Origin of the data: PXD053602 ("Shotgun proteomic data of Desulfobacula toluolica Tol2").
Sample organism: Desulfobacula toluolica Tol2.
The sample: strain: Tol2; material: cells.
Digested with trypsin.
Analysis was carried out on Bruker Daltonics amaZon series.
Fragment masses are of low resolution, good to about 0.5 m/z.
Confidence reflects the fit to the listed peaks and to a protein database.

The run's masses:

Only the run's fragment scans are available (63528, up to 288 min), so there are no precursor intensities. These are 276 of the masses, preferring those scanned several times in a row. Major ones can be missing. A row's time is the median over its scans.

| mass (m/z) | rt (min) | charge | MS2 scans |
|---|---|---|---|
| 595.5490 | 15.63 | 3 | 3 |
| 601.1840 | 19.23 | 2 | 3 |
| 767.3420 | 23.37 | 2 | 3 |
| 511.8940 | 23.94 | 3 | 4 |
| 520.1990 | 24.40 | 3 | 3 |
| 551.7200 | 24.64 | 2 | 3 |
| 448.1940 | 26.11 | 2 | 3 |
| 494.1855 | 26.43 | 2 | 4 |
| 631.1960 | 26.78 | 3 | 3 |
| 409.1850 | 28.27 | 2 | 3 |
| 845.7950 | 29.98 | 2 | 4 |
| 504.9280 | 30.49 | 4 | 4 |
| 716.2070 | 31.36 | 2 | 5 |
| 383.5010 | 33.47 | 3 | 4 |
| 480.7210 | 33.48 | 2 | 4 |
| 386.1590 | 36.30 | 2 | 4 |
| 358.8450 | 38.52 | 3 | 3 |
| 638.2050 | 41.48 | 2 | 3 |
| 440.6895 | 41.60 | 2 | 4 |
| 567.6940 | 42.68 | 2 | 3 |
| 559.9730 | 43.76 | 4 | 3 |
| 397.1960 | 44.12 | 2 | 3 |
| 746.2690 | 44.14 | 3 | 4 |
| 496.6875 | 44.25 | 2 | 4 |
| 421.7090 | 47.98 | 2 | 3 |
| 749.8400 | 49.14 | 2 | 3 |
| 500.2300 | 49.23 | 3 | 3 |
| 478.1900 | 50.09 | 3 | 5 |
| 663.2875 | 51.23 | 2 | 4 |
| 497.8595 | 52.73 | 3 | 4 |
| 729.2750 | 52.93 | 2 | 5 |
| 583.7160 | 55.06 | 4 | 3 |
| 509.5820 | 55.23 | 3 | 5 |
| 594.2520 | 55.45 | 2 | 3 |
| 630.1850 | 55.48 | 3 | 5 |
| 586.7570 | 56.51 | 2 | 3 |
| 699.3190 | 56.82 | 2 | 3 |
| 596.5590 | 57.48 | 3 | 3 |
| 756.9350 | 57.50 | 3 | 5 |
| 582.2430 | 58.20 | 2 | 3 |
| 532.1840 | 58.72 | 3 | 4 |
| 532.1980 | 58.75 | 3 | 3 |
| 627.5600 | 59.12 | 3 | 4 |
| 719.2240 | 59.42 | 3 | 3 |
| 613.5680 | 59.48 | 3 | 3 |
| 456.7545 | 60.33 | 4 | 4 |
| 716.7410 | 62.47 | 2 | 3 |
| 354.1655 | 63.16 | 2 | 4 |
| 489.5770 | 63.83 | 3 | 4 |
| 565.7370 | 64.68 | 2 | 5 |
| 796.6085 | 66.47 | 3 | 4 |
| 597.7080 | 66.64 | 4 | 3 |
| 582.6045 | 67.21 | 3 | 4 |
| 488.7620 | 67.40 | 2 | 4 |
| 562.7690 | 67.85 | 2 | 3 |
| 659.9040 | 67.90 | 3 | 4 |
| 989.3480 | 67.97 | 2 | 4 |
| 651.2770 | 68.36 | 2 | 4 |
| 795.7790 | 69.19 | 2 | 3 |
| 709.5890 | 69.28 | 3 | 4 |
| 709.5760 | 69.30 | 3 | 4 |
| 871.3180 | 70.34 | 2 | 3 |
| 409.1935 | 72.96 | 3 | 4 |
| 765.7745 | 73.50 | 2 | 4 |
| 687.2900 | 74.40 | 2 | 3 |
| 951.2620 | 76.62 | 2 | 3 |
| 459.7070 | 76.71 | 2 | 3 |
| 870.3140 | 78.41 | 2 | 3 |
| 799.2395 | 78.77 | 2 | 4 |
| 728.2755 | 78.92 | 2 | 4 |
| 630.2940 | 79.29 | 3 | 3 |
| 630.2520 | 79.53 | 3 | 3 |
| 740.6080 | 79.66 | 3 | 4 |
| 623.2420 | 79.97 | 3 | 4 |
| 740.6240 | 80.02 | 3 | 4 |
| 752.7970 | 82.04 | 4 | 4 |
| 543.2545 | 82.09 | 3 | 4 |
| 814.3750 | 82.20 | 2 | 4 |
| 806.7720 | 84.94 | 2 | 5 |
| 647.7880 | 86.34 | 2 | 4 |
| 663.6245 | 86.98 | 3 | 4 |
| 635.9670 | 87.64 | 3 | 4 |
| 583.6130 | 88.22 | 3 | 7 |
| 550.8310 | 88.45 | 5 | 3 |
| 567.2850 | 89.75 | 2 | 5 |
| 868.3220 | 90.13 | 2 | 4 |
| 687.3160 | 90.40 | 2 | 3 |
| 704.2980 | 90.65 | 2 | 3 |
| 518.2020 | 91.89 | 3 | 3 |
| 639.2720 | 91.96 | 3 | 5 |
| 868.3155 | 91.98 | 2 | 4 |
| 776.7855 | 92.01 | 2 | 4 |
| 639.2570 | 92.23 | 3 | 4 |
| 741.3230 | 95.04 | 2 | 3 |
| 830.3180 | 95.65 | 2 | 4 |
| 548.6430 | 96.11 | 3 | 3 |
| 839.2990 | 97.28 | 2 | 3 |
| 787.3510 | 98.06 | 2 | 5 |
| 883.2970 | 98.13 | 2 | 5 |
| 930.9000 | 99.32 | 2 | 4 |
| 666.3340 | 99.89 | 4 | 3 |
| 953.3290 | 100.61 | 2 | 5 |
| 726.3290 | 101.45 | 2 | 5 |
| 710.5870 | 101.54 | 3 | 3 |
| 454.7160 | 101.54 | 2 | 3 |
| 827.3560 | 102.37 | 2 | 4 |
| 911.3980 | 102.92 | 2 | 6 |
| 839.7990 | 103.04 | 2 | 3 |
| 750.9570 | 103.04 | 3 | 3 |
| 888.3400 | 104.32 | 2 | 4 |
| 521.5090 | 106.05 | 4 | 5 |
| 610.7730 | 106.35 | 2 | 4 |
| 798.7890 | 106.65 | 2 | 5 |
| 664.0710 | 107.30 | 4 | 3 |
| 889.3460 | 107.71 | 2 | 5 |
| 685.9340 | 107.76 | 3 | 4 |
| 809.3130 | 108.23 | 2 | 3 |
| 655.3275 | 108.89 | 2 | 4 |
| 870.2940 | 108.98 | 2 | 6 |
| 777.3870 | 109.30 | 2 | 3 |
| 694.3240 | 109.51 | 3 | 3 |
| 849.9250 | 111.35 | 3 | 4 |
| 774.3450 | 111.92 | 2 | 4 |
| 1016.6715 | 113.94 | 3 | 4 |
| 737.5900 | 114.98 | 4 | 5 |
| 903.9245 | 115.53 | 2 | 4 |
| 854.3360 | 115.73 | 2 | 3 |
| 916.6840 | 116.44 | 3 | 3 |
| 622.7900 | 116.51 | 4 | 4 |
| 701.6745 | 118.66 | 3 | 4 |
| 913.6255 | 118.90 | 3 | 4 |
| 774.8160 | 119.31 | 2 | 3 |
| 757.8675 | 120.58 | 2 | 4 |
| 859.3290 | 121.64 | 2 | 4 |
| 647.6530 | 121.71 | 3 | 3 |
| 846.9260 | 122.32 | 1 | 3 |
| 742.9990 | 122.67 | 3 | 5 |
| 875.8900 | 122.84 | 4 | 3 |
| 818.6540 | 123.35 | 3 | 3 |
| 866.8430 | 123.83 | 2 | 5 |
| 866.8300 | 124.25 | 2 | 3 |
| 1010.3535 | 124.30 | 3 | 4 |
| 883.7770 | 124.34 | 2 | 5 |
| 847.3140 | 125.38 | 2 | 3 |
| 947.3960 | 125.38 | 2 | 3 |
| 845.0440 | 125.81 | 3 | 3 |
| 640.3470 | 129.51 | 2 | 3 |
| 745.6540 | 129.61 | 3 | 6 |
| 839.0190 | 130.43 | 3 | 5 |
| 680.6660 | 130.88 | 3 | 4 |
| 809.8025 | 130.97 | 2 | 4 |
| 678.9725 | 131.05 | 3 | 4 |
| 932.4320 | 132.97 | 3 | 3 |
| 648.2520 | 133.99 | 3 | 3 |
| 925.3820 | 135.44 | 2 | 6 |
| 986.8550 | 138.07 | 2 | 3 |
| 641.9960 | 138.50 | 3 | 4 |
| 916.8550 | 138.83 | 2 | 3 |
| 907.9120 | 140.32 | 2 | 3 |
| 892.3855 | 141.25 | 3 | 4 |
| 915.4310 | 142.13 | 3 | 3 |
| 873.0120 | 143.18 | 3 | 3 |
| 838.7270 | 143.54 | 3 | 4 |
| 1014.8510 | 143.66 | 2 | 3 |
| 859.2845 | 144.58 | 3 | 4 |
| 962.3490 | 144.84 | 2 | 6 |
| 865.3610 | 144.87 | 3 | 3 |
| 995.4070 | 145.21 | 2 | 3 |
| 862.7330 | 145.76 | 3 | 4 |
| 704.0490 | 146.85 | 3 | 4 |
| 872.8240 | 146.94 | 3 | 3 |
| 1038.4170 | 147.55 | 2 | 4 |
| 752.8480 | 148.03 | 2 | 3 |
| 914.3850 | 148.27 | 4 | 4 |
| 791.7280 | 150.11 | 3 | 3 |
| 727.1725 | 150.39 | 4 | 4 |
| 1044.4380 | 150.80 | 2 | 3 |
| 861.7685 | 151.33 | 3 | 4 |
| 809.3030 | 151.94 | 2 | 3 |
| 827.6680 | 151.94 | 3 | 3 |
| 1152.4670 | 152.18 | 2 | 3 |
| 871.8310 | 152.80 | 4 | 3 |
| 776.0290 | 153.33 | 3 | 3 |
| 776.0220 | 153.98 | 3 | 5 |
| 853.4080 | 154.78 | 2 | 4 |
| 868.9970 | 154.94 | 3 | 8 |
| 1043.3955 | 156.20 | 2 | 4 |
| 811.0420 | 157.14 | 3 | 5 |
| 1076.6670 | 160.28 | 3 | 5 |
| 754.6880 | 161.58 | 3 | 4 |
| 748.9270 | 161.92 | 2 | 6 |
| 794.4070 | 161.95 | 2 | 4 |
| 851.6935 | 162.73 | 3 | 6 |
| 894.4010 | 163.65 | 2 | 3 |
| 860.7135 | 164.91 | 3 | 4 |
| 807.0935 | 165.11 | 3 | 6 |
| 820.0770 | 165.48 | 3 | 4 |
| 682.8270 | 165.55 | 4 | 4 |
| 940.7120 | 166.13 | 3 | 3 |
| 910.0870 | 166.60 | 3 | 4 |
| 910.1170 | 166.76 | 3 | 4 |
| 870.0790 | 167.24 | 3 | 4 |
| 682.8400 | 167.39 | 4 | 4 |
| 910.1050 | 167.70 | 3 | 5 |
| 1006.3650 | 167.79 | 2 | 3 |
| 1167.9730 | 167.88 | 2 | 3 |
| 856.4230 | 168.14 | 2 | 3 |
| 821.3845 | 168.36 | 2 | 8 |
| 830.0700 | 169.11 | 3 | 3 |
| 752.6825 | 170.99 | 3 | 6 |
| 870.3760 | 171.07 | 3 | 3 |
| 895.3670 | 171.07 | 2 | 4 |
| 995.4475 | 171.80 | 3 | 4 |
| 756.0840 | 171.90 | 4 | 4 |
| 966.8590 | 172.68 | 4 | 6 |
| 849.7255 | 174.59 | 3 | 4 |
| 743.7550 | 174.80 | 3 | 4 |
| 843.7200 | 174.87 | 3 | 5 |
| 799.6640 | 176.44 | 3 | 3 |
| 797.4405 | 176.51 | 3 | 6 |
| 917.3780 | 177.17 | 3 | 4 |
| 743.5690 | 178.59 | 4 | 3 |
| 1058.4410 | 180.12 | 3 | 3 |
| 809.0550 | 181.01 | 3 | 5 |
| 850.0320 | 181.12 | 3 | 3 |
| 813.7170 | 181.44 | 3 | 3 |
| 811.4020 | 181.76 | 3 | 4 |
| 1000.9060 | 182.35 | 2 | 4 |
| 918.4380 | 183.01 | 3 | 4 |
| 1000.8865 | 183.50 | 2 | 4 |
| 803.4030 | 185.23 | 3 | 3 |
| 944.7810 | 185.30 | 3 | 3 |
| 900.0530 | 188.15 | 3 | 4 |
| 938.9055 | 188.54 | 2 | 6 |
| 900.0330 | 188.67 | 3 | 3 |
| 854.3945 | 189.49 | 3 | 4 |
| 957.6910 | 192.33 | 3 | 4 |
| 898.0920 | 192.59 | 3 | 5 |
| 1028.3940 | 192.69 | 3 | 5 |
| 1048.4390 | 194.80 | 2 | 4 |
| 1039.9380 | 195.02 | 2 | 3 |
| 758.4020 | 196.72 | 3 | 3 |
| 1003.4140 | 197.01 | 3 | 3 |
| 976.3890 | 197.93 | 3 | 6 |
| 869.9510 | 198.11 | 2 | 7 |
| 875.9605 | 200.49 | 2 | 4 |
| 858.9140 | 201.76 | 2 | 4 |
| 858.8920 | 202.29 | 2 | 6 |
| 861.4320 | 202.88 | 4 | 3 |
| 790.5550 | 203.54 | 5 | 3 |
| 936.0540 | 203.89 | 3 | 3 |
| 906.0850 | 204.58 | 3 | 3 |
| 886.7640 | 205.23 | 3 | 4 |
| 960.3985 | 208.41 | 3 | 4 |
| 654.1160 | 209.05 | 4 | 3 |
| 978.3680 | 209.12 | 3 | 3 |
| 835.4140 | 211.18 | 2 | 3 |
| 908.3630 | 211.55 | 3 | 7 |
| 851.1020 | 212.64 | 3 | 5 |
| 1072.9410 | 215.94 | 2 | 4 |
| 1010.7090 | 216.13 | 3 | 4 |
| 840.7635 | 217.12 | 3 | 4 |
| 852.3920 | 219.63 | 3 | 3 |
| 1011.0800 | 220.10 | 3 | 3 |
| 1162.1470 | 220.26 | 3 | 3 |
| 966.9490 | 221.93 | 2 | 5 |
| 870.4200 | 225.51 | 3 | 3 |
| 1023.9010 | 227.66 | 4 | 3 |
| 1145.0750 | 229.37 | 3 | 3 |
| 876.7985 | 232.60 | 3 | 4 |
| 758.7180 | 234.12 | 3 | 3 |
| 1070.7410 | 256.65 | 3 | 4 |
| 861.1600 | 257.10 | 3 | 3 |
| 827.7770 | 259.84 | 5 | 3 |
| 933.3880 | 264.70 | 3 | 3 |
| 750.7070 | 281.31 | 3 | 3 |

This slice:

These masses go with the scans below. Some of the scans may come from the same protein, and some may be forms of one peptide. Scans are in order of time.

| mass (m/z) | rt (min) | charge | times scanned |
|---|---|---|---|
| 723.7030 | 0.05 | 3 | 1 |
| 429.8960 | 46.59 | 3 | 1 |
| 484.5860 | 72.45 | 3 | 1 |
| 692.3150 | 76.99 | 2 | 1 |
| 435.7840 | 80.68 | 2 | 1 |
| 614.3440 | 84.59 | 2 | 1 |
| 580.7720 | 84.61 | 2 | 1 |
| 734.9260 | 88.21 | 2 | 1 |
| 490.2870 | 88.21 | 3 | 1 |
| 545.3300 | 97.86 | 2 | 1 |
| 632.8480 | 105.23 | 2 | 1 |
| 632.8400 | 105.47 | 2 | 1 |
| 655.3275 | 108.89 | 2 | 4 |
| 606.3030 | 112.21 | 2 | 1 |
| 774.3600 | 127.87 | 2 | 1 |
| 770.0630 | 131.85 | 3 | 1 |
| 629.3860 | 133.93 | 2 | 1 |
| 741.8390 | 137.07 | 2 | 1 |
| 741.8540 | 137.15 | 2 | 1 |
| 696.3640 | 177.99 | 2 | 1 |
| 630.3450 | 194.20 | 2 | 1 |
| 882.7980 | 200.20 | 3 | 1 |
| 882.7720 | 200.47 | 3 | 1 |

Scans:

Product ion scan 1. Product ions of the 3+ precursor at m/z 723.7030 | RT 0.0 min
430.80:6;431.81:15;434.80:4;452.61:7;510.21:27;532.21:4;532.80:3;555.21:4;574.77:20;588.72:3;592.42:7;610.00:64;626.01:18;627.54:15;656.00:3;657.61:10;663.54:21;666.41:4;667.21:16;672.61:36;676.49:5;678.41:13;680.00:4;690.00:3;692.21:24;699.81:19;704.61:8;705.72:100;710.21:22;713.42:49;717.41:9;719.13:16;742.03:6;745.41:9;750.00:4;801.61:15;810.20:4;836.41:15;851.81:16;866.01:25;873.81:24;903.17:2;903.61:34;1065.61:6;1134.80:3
Possible peptides:
#1 RAVKHLMADEDSVEWLNR 40%
#2 none of these 60%
Assigned peaks: y9^2 (574.77), b5 (592.42), y11^2 (667.21), b6 (705.72), y5 (717.41), b7 (836.41), y7 (903.61)

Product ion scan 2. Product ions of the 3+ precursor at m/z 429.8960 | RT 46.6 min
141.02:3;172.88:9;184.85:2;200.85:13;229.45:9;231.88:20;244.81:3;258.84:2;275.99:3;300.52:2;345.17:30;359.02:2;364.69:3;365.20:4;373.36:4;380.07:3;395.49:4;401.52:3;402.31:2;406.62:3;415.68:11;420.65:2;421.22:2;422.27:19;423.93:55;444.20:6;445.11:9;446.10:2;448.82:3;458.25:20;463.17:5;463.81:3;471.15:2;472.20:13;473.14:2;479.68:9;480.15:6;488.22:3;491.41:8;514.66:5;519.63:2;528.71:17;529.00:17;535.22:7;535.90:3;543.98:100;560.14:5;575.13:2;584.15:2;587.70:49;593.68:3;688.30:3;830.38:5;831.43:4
Possible peptides:
#1 ISEDDKAAILGR 99%
Assigned peaks: y4^2 (229.45), y3 (345.17), y7^2 (364.69), b7^2 (380.07), b8^2 (415.68), y8^2 (422.27), p-H2O^3 (423.93), b4 (445.11), b4 13C (446.10), y4 (458.25), b9^2 (472.20), y9^2 (479.68), b10^2 (529.00), y10^2 (543.98), b5 (560.14), y11^2 (587.70), b6 (688.30), b8 (830.38)

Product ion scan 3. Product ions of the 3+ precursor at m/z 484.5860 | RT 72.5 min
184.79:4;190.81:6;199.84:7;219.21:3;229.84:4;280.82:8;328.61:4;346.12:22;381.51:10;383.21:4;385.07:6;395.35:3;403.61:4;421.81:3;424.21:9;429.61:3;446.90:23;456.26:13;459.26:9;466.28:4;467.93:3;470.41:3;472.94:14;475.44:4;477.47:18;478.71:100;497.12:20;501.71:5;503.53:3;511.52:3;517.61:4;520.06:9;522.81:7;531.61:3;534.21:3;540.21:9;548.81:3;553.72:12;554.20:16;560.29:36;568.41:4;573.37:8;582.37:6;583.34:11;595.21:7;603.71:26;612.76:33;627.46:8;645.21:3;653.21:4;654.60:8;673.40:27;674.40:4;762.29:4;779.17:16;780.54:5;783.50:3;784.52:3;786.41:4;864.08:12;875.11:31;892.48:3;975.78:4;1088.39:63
Possible peptides:
#1 NIEHGDILTLGAAK 99%
Assigned peaks: y6^2 (280.82), y4 (346.12), b8^2 (446.90), y5 (459.26), p-H2O^3 (478.71), b9^2 (497.12), b5-NH3 (534.21), b10^2 (554.20), y6 (560.29), b11^2 (582.37), y12-H2O^2 (603.71), y12^2 (612.76), b13^2 (653.21), y7 (673.40), y7 13C (674.40), b7-NH3 (762.29), b7 (779.17), y8 (786.41), b8 (892.48)

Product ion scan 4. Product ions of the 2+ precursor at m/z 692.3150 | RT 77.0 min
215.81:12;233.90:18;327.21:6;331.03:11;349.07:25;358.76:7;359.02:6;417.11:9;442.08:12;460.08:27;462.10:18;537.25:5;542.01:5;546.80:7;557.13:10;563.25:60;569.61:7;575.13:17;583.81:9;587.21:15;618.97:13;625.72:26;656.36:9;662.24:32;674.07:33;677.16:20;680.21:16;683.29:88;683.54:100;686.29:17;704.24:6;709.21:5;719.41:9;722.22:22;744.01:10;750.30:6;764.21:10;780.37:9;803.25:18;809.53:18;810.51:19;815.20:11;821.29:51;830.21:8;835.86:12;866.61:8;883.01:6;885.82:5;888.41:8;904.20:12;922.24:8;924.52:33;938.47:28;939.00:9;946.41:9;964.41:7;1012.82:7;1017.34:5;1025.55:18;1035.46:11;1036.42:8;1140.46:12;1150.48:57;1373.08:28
Possible peptides:
#1 AGDDTDFVTLDSK 99%
Assigned peaks: y2 (233.90), a4 or y3-H2O (331.03), y3 (349.07), b4 (359.02), b5-H2O (442.08), b5 (460.08), y4 (462.10), b6-H2O (557.13), y5 (563.25), b6 (575.13), y6 (662.24), p-H2O^2 (683.54), b7-H2O (704.24), b7 (722.22), b8-H2O (803.25), y7 (809.53), b8 (821.29), b9-H2O (904.20), b9 (922.24), y8 (924.52), b10-H2O (1017.34), y9 (1025.55), b10 (1035.46), b10 13C (1036.42), y10 (1140.46), b11 (1150.48)

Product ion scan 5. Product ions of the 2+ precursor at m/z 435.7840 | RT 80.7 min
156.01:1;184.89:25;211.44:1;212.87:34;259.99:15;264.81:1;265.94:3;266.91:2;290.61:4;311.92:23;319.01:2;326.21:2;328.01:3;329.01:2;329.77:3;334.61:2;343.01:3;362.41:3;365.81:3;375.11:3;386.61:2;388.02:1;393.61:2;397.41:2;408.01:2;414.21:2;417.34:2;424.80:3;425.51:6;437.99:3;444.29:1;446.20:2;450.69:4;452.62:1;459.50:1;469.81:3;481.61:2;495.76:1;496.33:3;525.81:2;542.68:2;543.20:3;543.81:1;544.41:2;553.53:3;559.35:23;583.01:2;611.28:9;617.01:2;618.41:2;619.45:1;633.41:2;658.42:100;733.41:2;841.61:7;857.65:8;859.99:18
Possible peptides:
#1 VLVIADIK 99%
Assigned peaks: a2 (184.89), b2 (212.87), y2 (259.99), b3 (311.92), y6^2 (329.77), y3 (375.11), y4 (446.20), b5 (496.33), y5 (559.35), b6 (611.28), y6 (658.42)

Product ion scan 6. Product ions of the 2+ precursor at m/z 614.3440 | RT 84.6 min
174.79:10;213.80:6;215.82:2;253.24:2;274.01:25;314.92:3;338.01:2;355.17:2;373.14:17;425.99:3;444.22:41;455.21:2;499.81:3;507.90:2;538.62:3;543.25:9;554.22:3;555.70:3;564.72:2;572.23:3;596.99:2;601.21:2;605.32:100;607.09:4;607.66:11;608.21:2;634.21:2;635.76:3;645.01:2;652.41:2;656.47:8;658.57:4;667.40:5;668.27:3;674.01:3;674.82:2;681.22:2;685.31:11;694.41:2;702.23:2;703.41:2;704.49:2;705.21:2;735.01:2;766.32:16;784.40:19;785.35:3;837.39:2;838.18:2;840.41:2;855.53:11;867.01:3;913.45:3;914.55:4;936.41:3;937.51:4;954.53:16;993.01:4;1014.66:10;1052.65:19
Possible peptides:
#1 VNTEQLVAVVR 99%
Assigned peaks: y1 (174.79), y2 (274.01), b3 (314.92), y3-H2O (355.17), y3 (373.14), y4 or b4 (444.22), y5 (543.25), b5-H2O (554.22), b5 (572.23), p-H2O^2 (605.32), y6 (656.47), b6-H2O (667.40), b6 (685.31), b7-H2O (766.32), b7 or y7 (784.40), b8 (855.53), y8 (913.45), b9-H2O (936.41), b9-NH3 (937.51), b9 (954.53), y9 (1014.66)

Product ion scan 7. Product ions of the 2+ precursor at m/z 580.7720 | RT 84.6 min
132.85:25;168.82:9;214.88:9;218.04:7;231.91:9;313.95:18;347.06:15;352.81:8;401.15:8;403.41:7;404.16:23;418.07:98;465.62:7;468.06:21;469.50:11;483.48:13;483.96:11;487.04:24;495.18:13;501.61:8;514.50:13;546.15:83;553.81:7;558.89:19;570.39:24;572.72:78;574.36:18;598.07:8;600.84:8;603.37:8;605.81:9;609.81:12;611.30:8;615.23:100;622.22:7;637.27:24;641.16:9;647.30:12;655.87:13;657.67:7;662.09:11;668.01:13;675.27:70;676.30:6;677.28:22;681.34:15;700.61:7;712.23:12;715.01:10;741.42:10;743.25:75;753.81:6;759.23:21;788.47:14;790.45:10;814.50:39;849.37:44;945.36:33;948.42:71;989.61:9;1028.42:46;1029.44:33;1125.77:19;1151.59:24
Possible peptides:
#1 LEQLMQADVN 99%
Assigned peaks: y1 (132.85), y2 (231.91), y3 (347.06), y4-NH3 (401.15), y4 (418.07), y5 (546.15), p-NH3^2 (572.72), b5-NH3 (598.07), b5 (615.23), y6 (677.28), b6 (743.25), b7 (814.50), b9 (1028.42), b9 13C (1029.44)

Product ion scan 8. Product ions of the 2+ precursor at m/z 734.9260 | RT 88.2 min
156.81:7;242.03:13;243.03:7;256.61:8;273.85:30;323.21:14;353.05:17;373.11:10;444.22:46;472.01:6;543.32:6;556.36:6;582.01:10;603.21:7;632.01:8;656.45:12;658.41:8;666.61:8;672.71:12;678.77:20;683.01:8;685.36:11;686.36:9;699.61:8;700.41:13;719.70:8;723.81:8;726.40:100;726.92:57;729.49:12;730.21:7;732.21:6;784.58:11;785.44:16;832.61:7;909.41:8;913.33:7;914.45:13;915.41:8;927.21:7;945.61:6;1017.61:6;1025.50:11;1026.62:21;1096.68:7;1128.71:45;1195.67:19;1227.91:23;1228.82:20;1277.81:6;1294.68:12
Relative to scan 6, this peptide measures about 241.16 Da heavier. Shared peaks include that scan's y2, y3, y5, y6 and y8. Moved by the same mass: that scan's b3 to 556.36 (b5 here), b8 to 1096.68 (b10 here), b9 to 1195.67 (b11 here).
Possible peptides:
#1 IKVNTEQLVAVVR 99%
Assigned peaks: b2 (242.03), y2 (273.85), b3-H2O (323.21), y3 (373.11), y4 (444.22), y5 (543.32), b5 (556.36), y6 (656.45), y12^2 (678.77), b6 (685.36), p-NH3^2 (726.92), y7 (784.58), a7 (785.44), b8-NH3 (909.41), y8 (913.33), b9 (1025.50), b10 (1096.68), y10 (1128.71), b11 (1195.67), b12-NH3 (1277.81), b12 (1294.68)

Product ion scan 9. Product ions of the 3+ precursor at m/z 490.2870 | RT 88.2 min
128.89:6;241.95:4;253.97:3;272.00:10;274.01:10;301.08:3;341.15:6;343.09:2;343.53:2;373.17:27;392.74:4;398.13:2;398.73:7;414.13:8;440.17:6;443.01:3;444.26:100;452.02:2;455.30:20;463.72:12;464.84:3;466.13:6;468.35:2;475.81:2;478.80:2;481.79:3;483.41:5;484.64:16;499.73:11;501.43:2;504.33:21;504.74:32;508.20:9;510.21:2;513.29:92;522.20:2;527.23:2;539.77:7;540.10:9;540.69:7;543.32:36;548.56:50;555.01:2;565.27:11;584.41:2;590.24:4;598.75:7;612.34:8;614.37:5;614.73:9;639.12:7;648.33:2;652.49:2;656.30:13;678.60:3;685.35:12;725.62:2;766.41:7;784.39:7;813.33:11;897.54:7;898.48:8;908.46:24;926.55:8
Same neutral mass as scan 8, at another charge and at about the same time. The peaks in common include scan 8's b6, y2, y3, y4, y5, y6, y7 and y12^2.
Possible peptides:
#1 IKVNTEQLVAVVR 99%
Assigned peaks: y2 (274.01), b3 (341.15), y3 (373.17), y7^2 (392.74), y4 (444.26), b4 (455.30), b8^2 (463.72), p-H2O^3 (484.64), b9-H2O^2 (504.33), y9^2 (508.20), b9^2 (513.29), y5 (543.32), b10^2 (548.56), y10^2 (565.27), y11^2 (614.73), y6 (656.30), y12^2 (678.60), b6 (685.35), y7 (784.39), b7 (813.33), b8-H2O (908.46), b8 (926.55)

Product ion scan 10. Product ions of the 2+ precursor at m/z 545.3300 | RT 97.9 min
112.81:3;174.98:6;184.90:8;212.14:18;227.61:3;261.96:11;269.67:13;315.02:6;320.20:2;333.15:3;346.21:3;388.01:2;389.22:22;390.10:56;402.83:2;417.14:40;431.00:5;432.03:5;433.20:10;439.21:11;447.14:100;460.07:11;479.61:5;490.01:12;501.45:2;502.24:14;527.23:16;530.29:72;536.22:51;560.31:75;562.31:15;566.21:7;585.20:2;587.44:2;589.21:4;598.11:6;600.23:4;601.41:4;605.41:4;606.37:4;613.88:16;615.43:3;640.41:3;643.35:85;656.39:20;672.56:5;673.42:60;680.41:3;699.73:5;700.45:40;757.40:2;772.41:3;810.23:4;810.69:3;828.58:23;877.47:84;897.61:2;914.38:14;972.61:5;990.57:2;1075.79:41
Possible peptides:
#1 VIGFIIGGASR 99%
Assigned peaks: y1 (174.98), y2 (261.96), y3-H2O (315.02), y3 (333.15), a4 (389.22), y4 (390.10), b4 (417.14), y9^2 (439.21), y5 (447.14), a5 (502.24), b5 (530.29), p-H2O^2 (536.22), y6 (560.31), a6 (615.43), b6 (643.35), y7-NH3 (656.39), y7 (673.42), b7 (700.45), b8 (757.40), b9 (828.58), y9 (877.47), b10-H2O (897.61), y10-H2O (972.61), y10 (990.57)

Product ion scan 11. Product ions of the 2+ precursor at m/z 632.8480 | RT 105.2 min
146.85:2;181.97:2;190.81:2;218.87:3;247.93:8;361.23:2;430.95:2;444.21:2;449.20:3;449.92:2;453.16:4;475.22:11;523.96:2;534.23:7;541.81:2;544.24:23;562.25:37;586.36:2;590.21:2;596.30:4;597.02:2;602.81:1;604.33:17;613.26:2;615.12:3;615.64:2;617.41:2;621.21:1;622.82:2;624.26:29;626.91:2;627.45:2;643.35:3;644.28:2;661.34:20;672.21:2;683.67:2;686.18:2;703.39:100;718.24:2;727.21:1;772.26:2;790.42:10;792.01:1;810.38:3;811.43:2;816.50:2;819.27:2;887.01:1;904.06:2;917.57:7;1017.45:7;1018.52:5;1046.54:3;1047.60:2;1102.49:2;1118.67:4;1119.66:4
Possible peptides:
#1 AFETIVENITK 99%
Assigned peaks: y3 (361.23), b4 (449.20), y4 (475.22), a5 (534.23), b5-H2O (544.24), b5 (562.25), y5-H2O (586.36), y5 (604.33), b6-H2O (643.35), b6 (661.34), y6 (703.39), b7 (790.42), y7 (816.50), y8 (917.57), b9 (1017.45), b9 13C (1018.52), y9 (1046.54), y9 13C (1047.60), b10 (1118.67)

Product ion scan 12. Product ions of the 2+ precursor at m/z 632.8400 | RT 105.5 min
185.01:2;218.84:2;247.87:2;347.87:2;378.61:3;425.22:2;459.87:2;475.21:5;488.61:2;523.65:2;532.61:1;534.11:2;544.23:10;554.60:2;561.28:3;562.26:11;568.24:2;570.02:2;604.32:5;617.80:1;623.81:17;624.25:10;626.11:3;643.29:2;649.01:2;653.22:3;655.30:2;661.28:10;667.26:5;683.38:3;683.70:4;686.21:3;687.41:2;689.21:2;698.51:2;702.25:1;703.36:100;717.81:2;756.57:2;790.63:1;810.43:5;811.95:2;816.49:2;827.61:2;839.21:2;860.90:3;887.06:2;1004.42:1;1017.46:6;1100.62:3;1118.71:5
Same precursor as scan 11 and at about the same time. Shared peaks include scan 11's b5, b6, b9, b10, y4, y5, y6 and y7.
Possible peptides:
#1 AFETIVENITK 99%
Assigned peaks: y4 (475.21), b5-H2O (544.23), b5 (562.26), y5 (604.32), p-H2O^2 (623.81), b6-H2O (643.29), b6 (661.28), y6 (703.36), y7 (816.49), b9 (1017.46), b10-H2O (1100.62), b10 (1118.71)

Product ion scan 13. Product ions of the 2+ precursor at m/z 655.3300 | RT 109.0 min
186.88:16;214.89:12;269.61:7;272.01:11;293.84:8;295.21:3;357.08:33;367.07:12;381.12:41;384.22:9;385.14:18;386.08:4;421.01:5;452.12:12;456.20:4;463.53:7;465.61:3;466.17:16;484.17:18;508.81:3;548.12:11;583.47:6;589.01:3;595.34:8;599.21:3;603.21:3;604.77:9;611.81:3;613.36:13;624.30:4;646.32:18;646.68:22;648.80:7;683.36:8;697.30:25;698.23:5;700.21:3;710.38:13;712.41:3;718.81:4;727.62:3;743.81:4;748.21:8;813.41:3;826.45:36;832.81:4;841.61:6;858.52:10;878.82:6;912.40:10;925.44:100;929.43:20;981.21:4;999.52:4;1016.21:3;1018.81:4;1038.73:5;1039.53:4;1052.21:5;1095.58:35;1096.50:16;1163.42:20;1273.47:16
Possible peptides:
#1 TLGIVENMASFK 99%
Assigned peaks: a2 (186.88), b2 (214.89), b3 (272.01), a4 (357.08), b4-H2O (367.07), y3 (381.12), b4 (385.14), b4 13C (386.08), y4 (452.12), a5 (456.20), b5-H2O (466.17), b5 (484.17), y10^2 (548.12), y5 (583.47), b6-H2O (595.34), y11^2 (604.77), b6 (613.36), p-H2O^2 (646.32), y6 (697.30), y6 13C (698.23), b7-NH3 (710.38), y7 (826.45), b8 (858.52), b9-NH3 (912.40), y8 (925.44), b9 (929.43), b10-NH3 (999.52), y10 (1095.58), y10 13C (1096.50), b11 (1163.42)

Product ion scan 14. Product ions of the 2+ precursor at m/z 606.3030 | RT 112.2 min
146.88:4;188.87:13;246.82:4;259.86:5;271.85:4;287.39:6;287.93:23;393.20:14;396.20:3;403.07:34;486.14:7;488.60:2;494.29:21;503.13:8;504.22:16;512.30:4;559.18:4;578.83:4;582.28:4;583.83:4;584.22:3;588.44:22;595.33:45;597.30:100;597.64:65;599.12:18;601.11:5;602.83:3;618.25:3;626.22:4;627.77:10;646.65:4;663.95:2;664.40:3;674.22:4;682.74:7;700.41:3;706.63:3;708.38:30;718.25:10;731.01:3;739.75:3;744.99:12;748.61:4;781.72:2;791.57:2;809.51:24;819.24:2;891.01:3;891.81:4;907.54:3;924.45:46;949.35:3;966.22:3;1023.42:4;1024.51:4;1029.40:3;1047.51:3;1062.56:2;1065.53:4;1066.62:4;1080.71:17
Possible peptides:
#1 MGVDTITTFVK 99%
Assigned peaks: y1 (146.88), b2 (188.87), b3 (287.93), y3 (393.20), b4 (403.07), b5-H2O (486.14), y4 (494.29), b5 (504.22), y9^2 (512.30), y5 (595.33), p-H2O^2 (597.30), b6-H2O (599.12), b7-H2O (700.41), y6 (708.38), b7 (718.25), y7 (809.51), b8 (819.24), y8 (924.45), y9 (1023.42), b10-H2O (1047.51), y10-H2O (1062.56), b10 (1065.53), y10 (1080.71)

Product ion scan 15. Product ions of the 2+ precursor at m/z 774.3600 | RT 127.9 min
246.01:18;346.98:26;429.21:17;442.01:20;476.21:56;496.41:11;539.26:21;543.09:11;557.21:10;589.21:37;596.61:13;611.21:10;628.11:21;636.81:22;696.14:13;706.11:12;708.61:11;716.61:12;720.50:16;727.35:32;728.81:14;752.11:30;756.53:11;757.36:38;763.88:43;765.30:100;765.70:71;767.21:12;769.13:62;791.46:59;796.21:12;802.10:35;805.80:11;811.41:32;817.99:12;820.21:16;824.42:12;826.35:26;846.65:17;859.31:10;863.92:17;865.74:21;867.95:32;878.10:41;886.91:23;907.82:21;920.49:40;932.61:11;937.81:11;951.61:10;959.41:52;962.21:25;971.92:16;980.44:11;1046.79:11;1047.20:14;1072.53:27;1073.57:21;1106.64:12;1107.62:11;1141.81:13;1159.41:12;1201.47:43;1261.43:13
Possible peptides:
#1 IADAAWEAMIETAR 99%
Assigned peaks: y2 (246.01), y3 (346.98), b5 (442.01), y4 (476.21), y5 (589.21), b6 (628.11), y6 (720.50), b7 (757.36), p-H2O^2 (765.30), y7 (791.46), y8 (920.49), b9 (959.41), b10 (1072.53), b10 13C (1073.57), y9 (1106.64), b11 (1201.47)

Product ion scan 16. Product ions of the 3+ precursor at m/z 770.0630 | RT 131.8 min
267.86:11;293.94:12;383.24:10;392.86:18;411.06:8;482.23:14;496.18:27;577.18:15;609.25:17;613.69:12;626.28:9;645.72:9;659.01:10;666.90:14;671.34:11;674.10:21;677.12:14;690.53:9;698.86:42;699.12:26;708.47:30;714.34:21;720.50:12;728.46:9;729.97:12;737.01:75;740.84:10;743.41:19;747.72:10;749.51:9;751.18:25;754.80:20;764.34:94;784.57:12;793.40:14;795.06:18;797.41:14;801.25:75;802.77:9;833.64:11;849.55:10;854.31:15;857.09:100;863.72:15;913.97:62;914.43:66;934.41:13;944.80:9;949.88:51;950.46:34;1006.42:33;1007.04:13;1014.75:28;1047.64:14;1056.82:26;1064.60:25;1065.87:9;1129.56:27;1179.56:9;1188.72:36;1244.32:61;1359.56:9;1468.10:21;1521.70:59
Possible peptides:
#1 VPTLAIIGNIHDPITQEAYSR 99%
Assigned peaks: a4 or b8^2 (383.24), b4 (411.06), b5 (482.23), y4 (496.18), y11^2 (659.01), b13^2 or y18^3 (671.34), b7 (708.47), y20^3 (737.01), p-H2O^3 (764.34), y14^2 (801.25), b16-H2O^2 (833.64), y7 (854.31), y15^2 (857.09), y16^2 (914.43), y17^2 (949.88), y18^2 (1006.42), y19^2 (1056.82), y9 (1064.60), b11 (1129.56), y10 (1179.56)

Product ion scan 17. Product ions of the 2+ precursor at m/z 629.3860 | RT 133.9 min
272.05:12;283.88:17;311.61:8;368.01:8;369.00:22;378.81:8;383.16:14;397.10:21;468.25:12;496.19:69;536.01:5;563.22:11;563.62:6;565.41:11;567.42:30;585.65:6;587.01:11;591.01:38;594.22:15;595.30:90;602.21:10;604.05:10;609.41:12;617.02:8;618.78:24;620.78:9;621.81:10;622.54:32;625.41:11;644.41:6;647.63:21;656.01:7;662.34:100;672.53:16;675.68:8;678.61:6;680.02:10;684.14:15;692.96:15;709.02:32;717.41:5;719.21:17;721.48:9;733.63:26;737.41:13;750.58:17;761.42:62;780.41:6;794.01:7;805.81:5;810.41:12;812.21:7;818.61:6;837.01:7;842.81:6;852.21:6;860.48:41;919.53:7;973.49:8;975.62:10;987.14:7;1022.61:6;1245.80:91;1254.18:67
Possible peptides:
#1 LGLIVVPLNYR picked at isotope +1 99%
Assigned peaks: b4 (397.10), a5 (468.25), b5 (496.19), y4 (565.41), b6 (595.30), y5-H2O (644.41), y5 (662.34), y6 (761.42), y7 (860.48), b9 (919.53), y8 (973.49)

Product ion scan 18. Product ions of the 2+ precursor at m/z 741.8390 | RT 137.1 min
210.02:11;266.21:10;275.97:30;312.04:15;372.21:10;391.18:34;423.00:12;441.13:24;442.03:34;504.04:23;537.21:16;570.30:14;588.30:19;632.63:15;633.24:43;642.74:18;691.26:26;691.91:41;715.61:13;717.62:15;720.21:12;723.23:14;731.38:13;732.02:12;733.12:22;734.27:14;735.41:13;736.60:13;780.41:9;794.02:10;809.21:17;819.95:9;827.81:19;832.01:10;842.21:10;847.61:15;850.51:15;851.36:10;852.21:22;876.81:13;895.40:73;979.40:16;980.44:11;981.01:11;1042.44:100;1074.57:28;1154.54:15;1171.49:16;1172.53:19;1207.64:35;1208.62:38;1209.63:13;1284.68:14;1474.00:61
Possible peptides:
#1 TPLEFFDELDEK 99%
Assigned peaks: y2 (275.97), b3 (312.04), y3 (391.18), b4 (441.13), b5-H2O (570.30), b5 (588.30), y5 (633.24), y10^2 (642.74), y11^2 (691.26), y6-NH3 (731.38), p-H2O^2 (733.12), b7 (850.51), y7 (895.40), b8 (979.40), b8 13C (980.44), y8 (1042.44), b9-H2O (1074.57), y9-NH3 (1154.54), y9 (1171.49), b10 (1207.64), y10 (1284.68)

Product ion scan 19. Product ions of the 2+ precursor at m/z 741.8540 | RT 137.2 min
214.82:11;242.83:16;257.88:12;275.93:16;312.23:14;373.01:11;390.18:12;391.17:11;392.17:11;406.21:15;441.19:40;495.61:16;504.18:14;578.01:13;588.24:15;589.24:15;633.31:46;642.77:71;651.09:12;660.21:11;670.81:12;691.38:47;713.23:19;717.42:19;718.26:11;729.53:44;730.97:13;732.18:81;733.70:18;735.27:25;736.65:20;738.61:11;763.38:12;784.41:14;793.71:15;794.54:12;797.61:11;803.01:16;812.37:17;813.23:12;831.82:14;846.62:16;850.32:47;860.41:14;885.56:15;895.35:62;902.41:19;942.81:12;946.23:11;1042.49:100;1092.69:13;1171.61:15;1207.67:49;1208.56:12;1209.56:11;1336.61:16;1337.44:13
Same precursor as scan 18 and at about the same time. The peaks in common include scan 18's b10, y3, y5, y7, y8, y9, y10^2 and y11^2.
Possible peptides:
#1 TPLEFFDELDEK 99%
Assigned peaks: b3 (312.23), y3 (391.17), b4 (441.19), y4 (504.18), b5 (588.24), y5 (633.31), y10^2 (642.77), y11^2 (691.38), b6-H2O (717.42), b6-H2O 13C (718.26), b6 (735.27), b7 (850.32), y7 (895.35), y8 (1042.49), y9 (1171.61), b10 (1207.67), b10 13C (1208.56), b11 (1336.61), b11 13C (1337.44)

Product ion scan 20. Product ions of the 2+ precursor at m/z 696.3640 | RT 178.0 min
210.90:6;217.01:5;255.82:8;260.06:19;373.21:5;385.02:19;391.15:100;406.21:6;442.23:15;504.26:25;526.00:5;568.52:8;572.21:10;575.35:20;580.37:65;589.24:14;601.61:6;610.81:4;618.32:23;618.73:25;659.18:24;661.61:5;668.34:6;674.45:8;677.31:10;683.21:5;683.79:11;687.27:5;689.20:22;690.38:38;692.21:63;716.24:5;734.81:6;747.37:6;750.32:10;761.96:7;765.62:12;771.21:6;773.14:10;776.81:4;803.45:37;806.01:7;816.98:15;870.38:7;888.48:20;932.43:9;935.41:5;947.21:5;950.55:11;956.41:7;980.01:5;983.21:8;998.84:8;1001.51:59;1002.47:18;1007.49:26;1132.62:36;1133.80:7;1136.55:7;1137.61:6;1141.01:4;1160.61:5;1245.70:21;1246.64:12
Possible peptides:
#1 GVVEGFLDALMIK 99%
Assigned peaks: y2 (260.06), y3-H2O (373.21), y3 (391.15), b5 (442.23), y4 (504.26), y5 (575.35), b6 (589.24), y11^2 (618.32), a7 (674.45), p-H2O^2 (687.27), y6 (690.38), y7 (803.45), b9-H2O (870.38), b9 (888.48), y8-H2O (932.43), y8 (950.55), b10 (1001.51), b10 13C (1002.47), y9 (1007.49), b11 (1132.62), b11 13C (1133.80), y10 (1136.55), y10 13C (1137.61), b12 (1245.70), b12 13C (1246.64)

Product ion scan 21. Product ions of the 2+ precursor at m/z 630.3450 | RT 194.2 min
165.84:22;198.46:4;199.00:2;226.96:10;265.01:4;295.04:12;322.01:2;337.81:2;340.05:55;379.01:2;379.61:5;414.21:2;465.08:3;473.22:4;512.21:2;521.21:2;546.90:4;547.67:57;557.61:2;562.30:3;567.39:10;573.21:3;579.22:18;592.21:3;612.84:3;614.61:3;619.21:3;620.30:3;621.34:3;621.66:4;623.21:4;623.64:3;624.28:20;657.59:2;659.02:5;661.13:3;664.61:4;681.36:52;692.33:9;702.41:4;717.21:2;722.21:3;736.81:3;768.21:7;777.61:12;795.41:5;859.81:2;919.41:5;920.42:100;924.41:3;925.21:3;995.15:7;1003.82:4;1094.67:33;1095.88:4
Possible peptides:
#1 ILIPMINEAVF 99%
Assigned peaks: y1 (165.84), a2 (199.00), b2 (226.96), y2 (265.01), b3 (340.05), y4 (465.08), y5-NH3 (562.30), y5 (579.22), p-H2O^2 (621.34), b6 (681.36), y6 (692.33), b7-H2O (777.61), b7 (795.41), y8 (920.42), b8 (924.41), b10 (1094.67)

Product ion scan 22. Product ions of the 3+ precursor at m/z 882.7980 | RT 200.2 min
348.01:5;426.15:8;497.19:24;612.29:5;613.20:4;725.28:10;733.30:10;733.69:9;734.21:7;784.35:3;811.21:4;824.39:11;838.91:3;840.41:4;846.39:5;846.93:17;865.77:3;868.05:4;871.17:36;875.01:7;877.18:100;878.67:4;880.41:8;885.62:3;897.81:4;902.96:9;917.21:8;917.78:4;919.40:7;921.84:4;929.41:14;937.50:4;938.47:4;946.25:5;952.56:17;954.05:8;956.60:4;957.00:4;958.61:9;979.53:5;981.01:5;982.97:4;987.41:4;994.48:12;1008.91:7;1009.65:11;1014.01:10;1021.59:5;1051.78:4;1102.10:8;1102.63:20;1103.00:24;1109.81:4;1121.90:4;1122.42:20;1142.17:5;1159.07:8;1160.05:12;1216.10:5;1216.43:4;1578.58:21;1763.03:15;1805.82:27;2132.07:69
Possible peptides:
#1 ESINADIVLILETLKGDTDGMATAR 99%
Assigned peaks: b4-H2O (426.15), b5-H2O (497.19), b6-H2O (612.29), b7-H2O (725.28), y14^2 (733.30), b8-H2O (824.39), y17^2 (902.96), y9-H2O (919.40), y18^2 (952.56), y10 (994.48), y19^2 (1008.91), y21^2 (1102.10), y11 (1122.42), y22^2 (1159.07), y23^2 (1216.10), y15 (1578.58), y20 (2132.07)

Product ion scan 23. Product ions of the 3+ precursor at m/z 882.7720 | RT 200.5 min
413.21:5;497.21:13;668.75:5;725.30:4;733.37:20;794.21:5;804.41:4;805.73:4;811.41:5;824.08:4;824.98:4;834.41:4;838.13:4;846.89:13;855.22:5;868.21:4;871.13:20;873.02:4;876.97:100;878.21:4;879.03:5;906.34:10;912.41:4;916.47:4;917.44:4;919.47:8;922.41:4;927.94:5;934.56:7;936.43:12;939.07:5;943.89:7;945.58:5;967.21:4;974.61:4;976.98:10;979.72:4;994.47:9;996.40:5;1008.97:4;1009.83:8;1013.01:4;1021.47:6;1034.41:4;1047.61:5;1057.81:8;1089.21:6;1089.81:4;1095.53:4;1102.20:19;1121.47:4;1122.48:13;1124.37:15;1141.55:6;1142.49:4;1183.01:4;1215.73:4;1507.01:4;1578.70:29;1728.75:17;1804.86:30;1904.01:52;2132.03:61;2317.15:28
Same precursor as scan 22 and at about the same time. Shared peaks include that scan's y10, y11, y14^2, y15, y19^2, y20, y21^2 and y23^2.
Possible peptides:
#1 ESINADIVLILETLKGDTDGMATAR 99%
Assigned peaks: b5-H2O (497.21), y13^2 (668.75), b7-H2O (725.30), y14^2 (733.37), y8-H2O (804.41), p-H2O^3 (876.97), y9-H2O (919.47), y10 (994.47), y19^2 (1008.97), b19^2 (1021.47), y21^2 (1102.20), y11 (1122.48), b22-H2O^2 (1141.55), y23^2 (1215.73), y15 (1578.70), y17 (1804.86), y18 (1904.01), y20 (2132.03), y22 (2317.15)

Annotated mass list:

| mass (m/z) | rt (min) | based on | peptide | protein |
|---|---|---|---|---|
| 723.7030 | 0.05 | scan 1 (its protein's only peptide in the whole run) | RAVKHLMADEDSVEWLNR (only a guess) | Glycine cleavage H-protein (K0NI42), if the peptide is right (rests on one peptide) |
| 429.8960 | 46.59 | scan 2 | ISEDDKAAILGR | hbd |
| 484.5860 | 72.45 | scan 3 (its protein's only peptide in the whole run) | NIEHGDILTLGAAK | Beta-lactamase-like protein (K0NGT7) (rests on one peptide) |
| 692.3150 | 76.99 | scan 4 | AGDDTDFVTLDSK | pheT |
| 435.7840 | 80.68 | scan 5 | VLVIADIK | bamP |
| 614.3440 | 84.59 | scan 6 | VNTEQLVAVVR | bamP |
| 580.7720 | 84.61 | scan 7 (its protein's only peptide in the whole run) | LEQLMQADVN | bssG2 (rests on one peptide) |
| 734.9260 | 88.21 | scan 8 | IKVNTEQLVAVVR | bamP |
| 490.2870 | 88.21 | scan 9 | IKVNTEQLVAVVR | bamP |
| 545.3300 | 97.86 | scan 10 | VIGFIIGGASR | bamK |
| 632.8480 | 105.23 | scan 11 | AFETIVENITK | Iron-sulfur cluster carrier protein (K0NMT9) |
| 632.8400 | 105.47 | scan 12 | AFETIVENITK | Iron-sulfur cluster carrier protein (K0NMT9) |
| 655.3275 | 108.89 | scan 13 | TLGIVENMASFK | Iron-sulfur cluster carrier protein (K0NMT9) |
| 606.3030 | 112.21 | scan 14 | MGVDTITTFVK | bamK |
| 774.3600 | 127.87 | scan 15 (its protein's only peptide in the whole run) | IADAAWEAMIETAR | ftcD (rests on one peptide) |
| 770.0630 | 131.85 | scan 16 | VPTLAIIGNIHDPITQEAYSR | glnA2 |
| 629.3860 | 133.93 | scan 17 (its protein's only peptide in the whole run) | LGLIVVPLNYR picked at isotope +1 | AMP-dependent synthetase and ligase (K0N3I0) (rests on one peptide) |
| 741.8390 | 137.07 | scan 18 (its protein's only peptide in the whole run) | TPLEFFDELDEK | AMP-dependent synthetase and ligase (K0N3I0) (rests on one peptide) |
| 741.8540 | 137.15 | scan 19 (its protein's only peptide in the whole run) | TPLEFFDELDEK | AMP-dependent synthetase and ligase (K0N3I0) (rests on one peptide) |
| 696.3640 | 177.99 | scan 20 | GVVEGFLDALMIK | pheT |
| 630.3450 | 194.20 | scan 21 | ILIPMINEAVF | hbd |
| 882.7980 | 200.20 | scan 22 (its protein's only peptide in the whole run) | ESINADIVLILETLKGDTDGMATAR | Uncharacterozed protein (K0NJ28) (rests on one peptide) |
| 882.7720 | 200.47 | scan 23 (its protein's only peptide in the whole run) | ESINADIVLILETLKGDTDGMATAR | Uncharacterozed protein (K0NJ28) (rests on one peptide) |

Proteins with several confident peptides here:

- Scans 2 and 21: 2 peptides of Hbd: 3-hydroxybutyryl-CoA dehyrogenase (hbd, K0NIN7). These scans cover residues 59-70 and 192-202 of its 283 residues.
- Scans 4 and 20: 2 peptides of Phenylalanine--tRNA ligase beta subunit (pheT, K0NCQ3). These scans cover residues 288-300 and 630-642 of its 812 residues.
- Scans 5, 6, 8 and 9: 3 peptides of Electron transfer flavoprotein subunit alpha (bamP, K0NFR0). These scans cover residues 4-11 and 141-153 of its 319 residues.
- Scans 10 and 14: 2 peptides of BamK: predicted GCN5-related N-acetyltransferase, associated with benzoate catabolic cluster (bamK, K0NCX6). These scans cover residues 62-72 and 113-123 of its 150 residues.
- Scans 11, 12 and 13: 2 peptides of Iron-sulfur cluster carrier protein (TOL2_C18510, K0NMT9). These scans cover residues 208-219 and 278-288 of its 290 residues.
- Scans 17, 18 and 19: 2 peptides of AMP-dependent synthetase and ligase (TOL2_C05060, K0N3I0). These scans cover residues 76-86 and 295-306 of its 512 residues.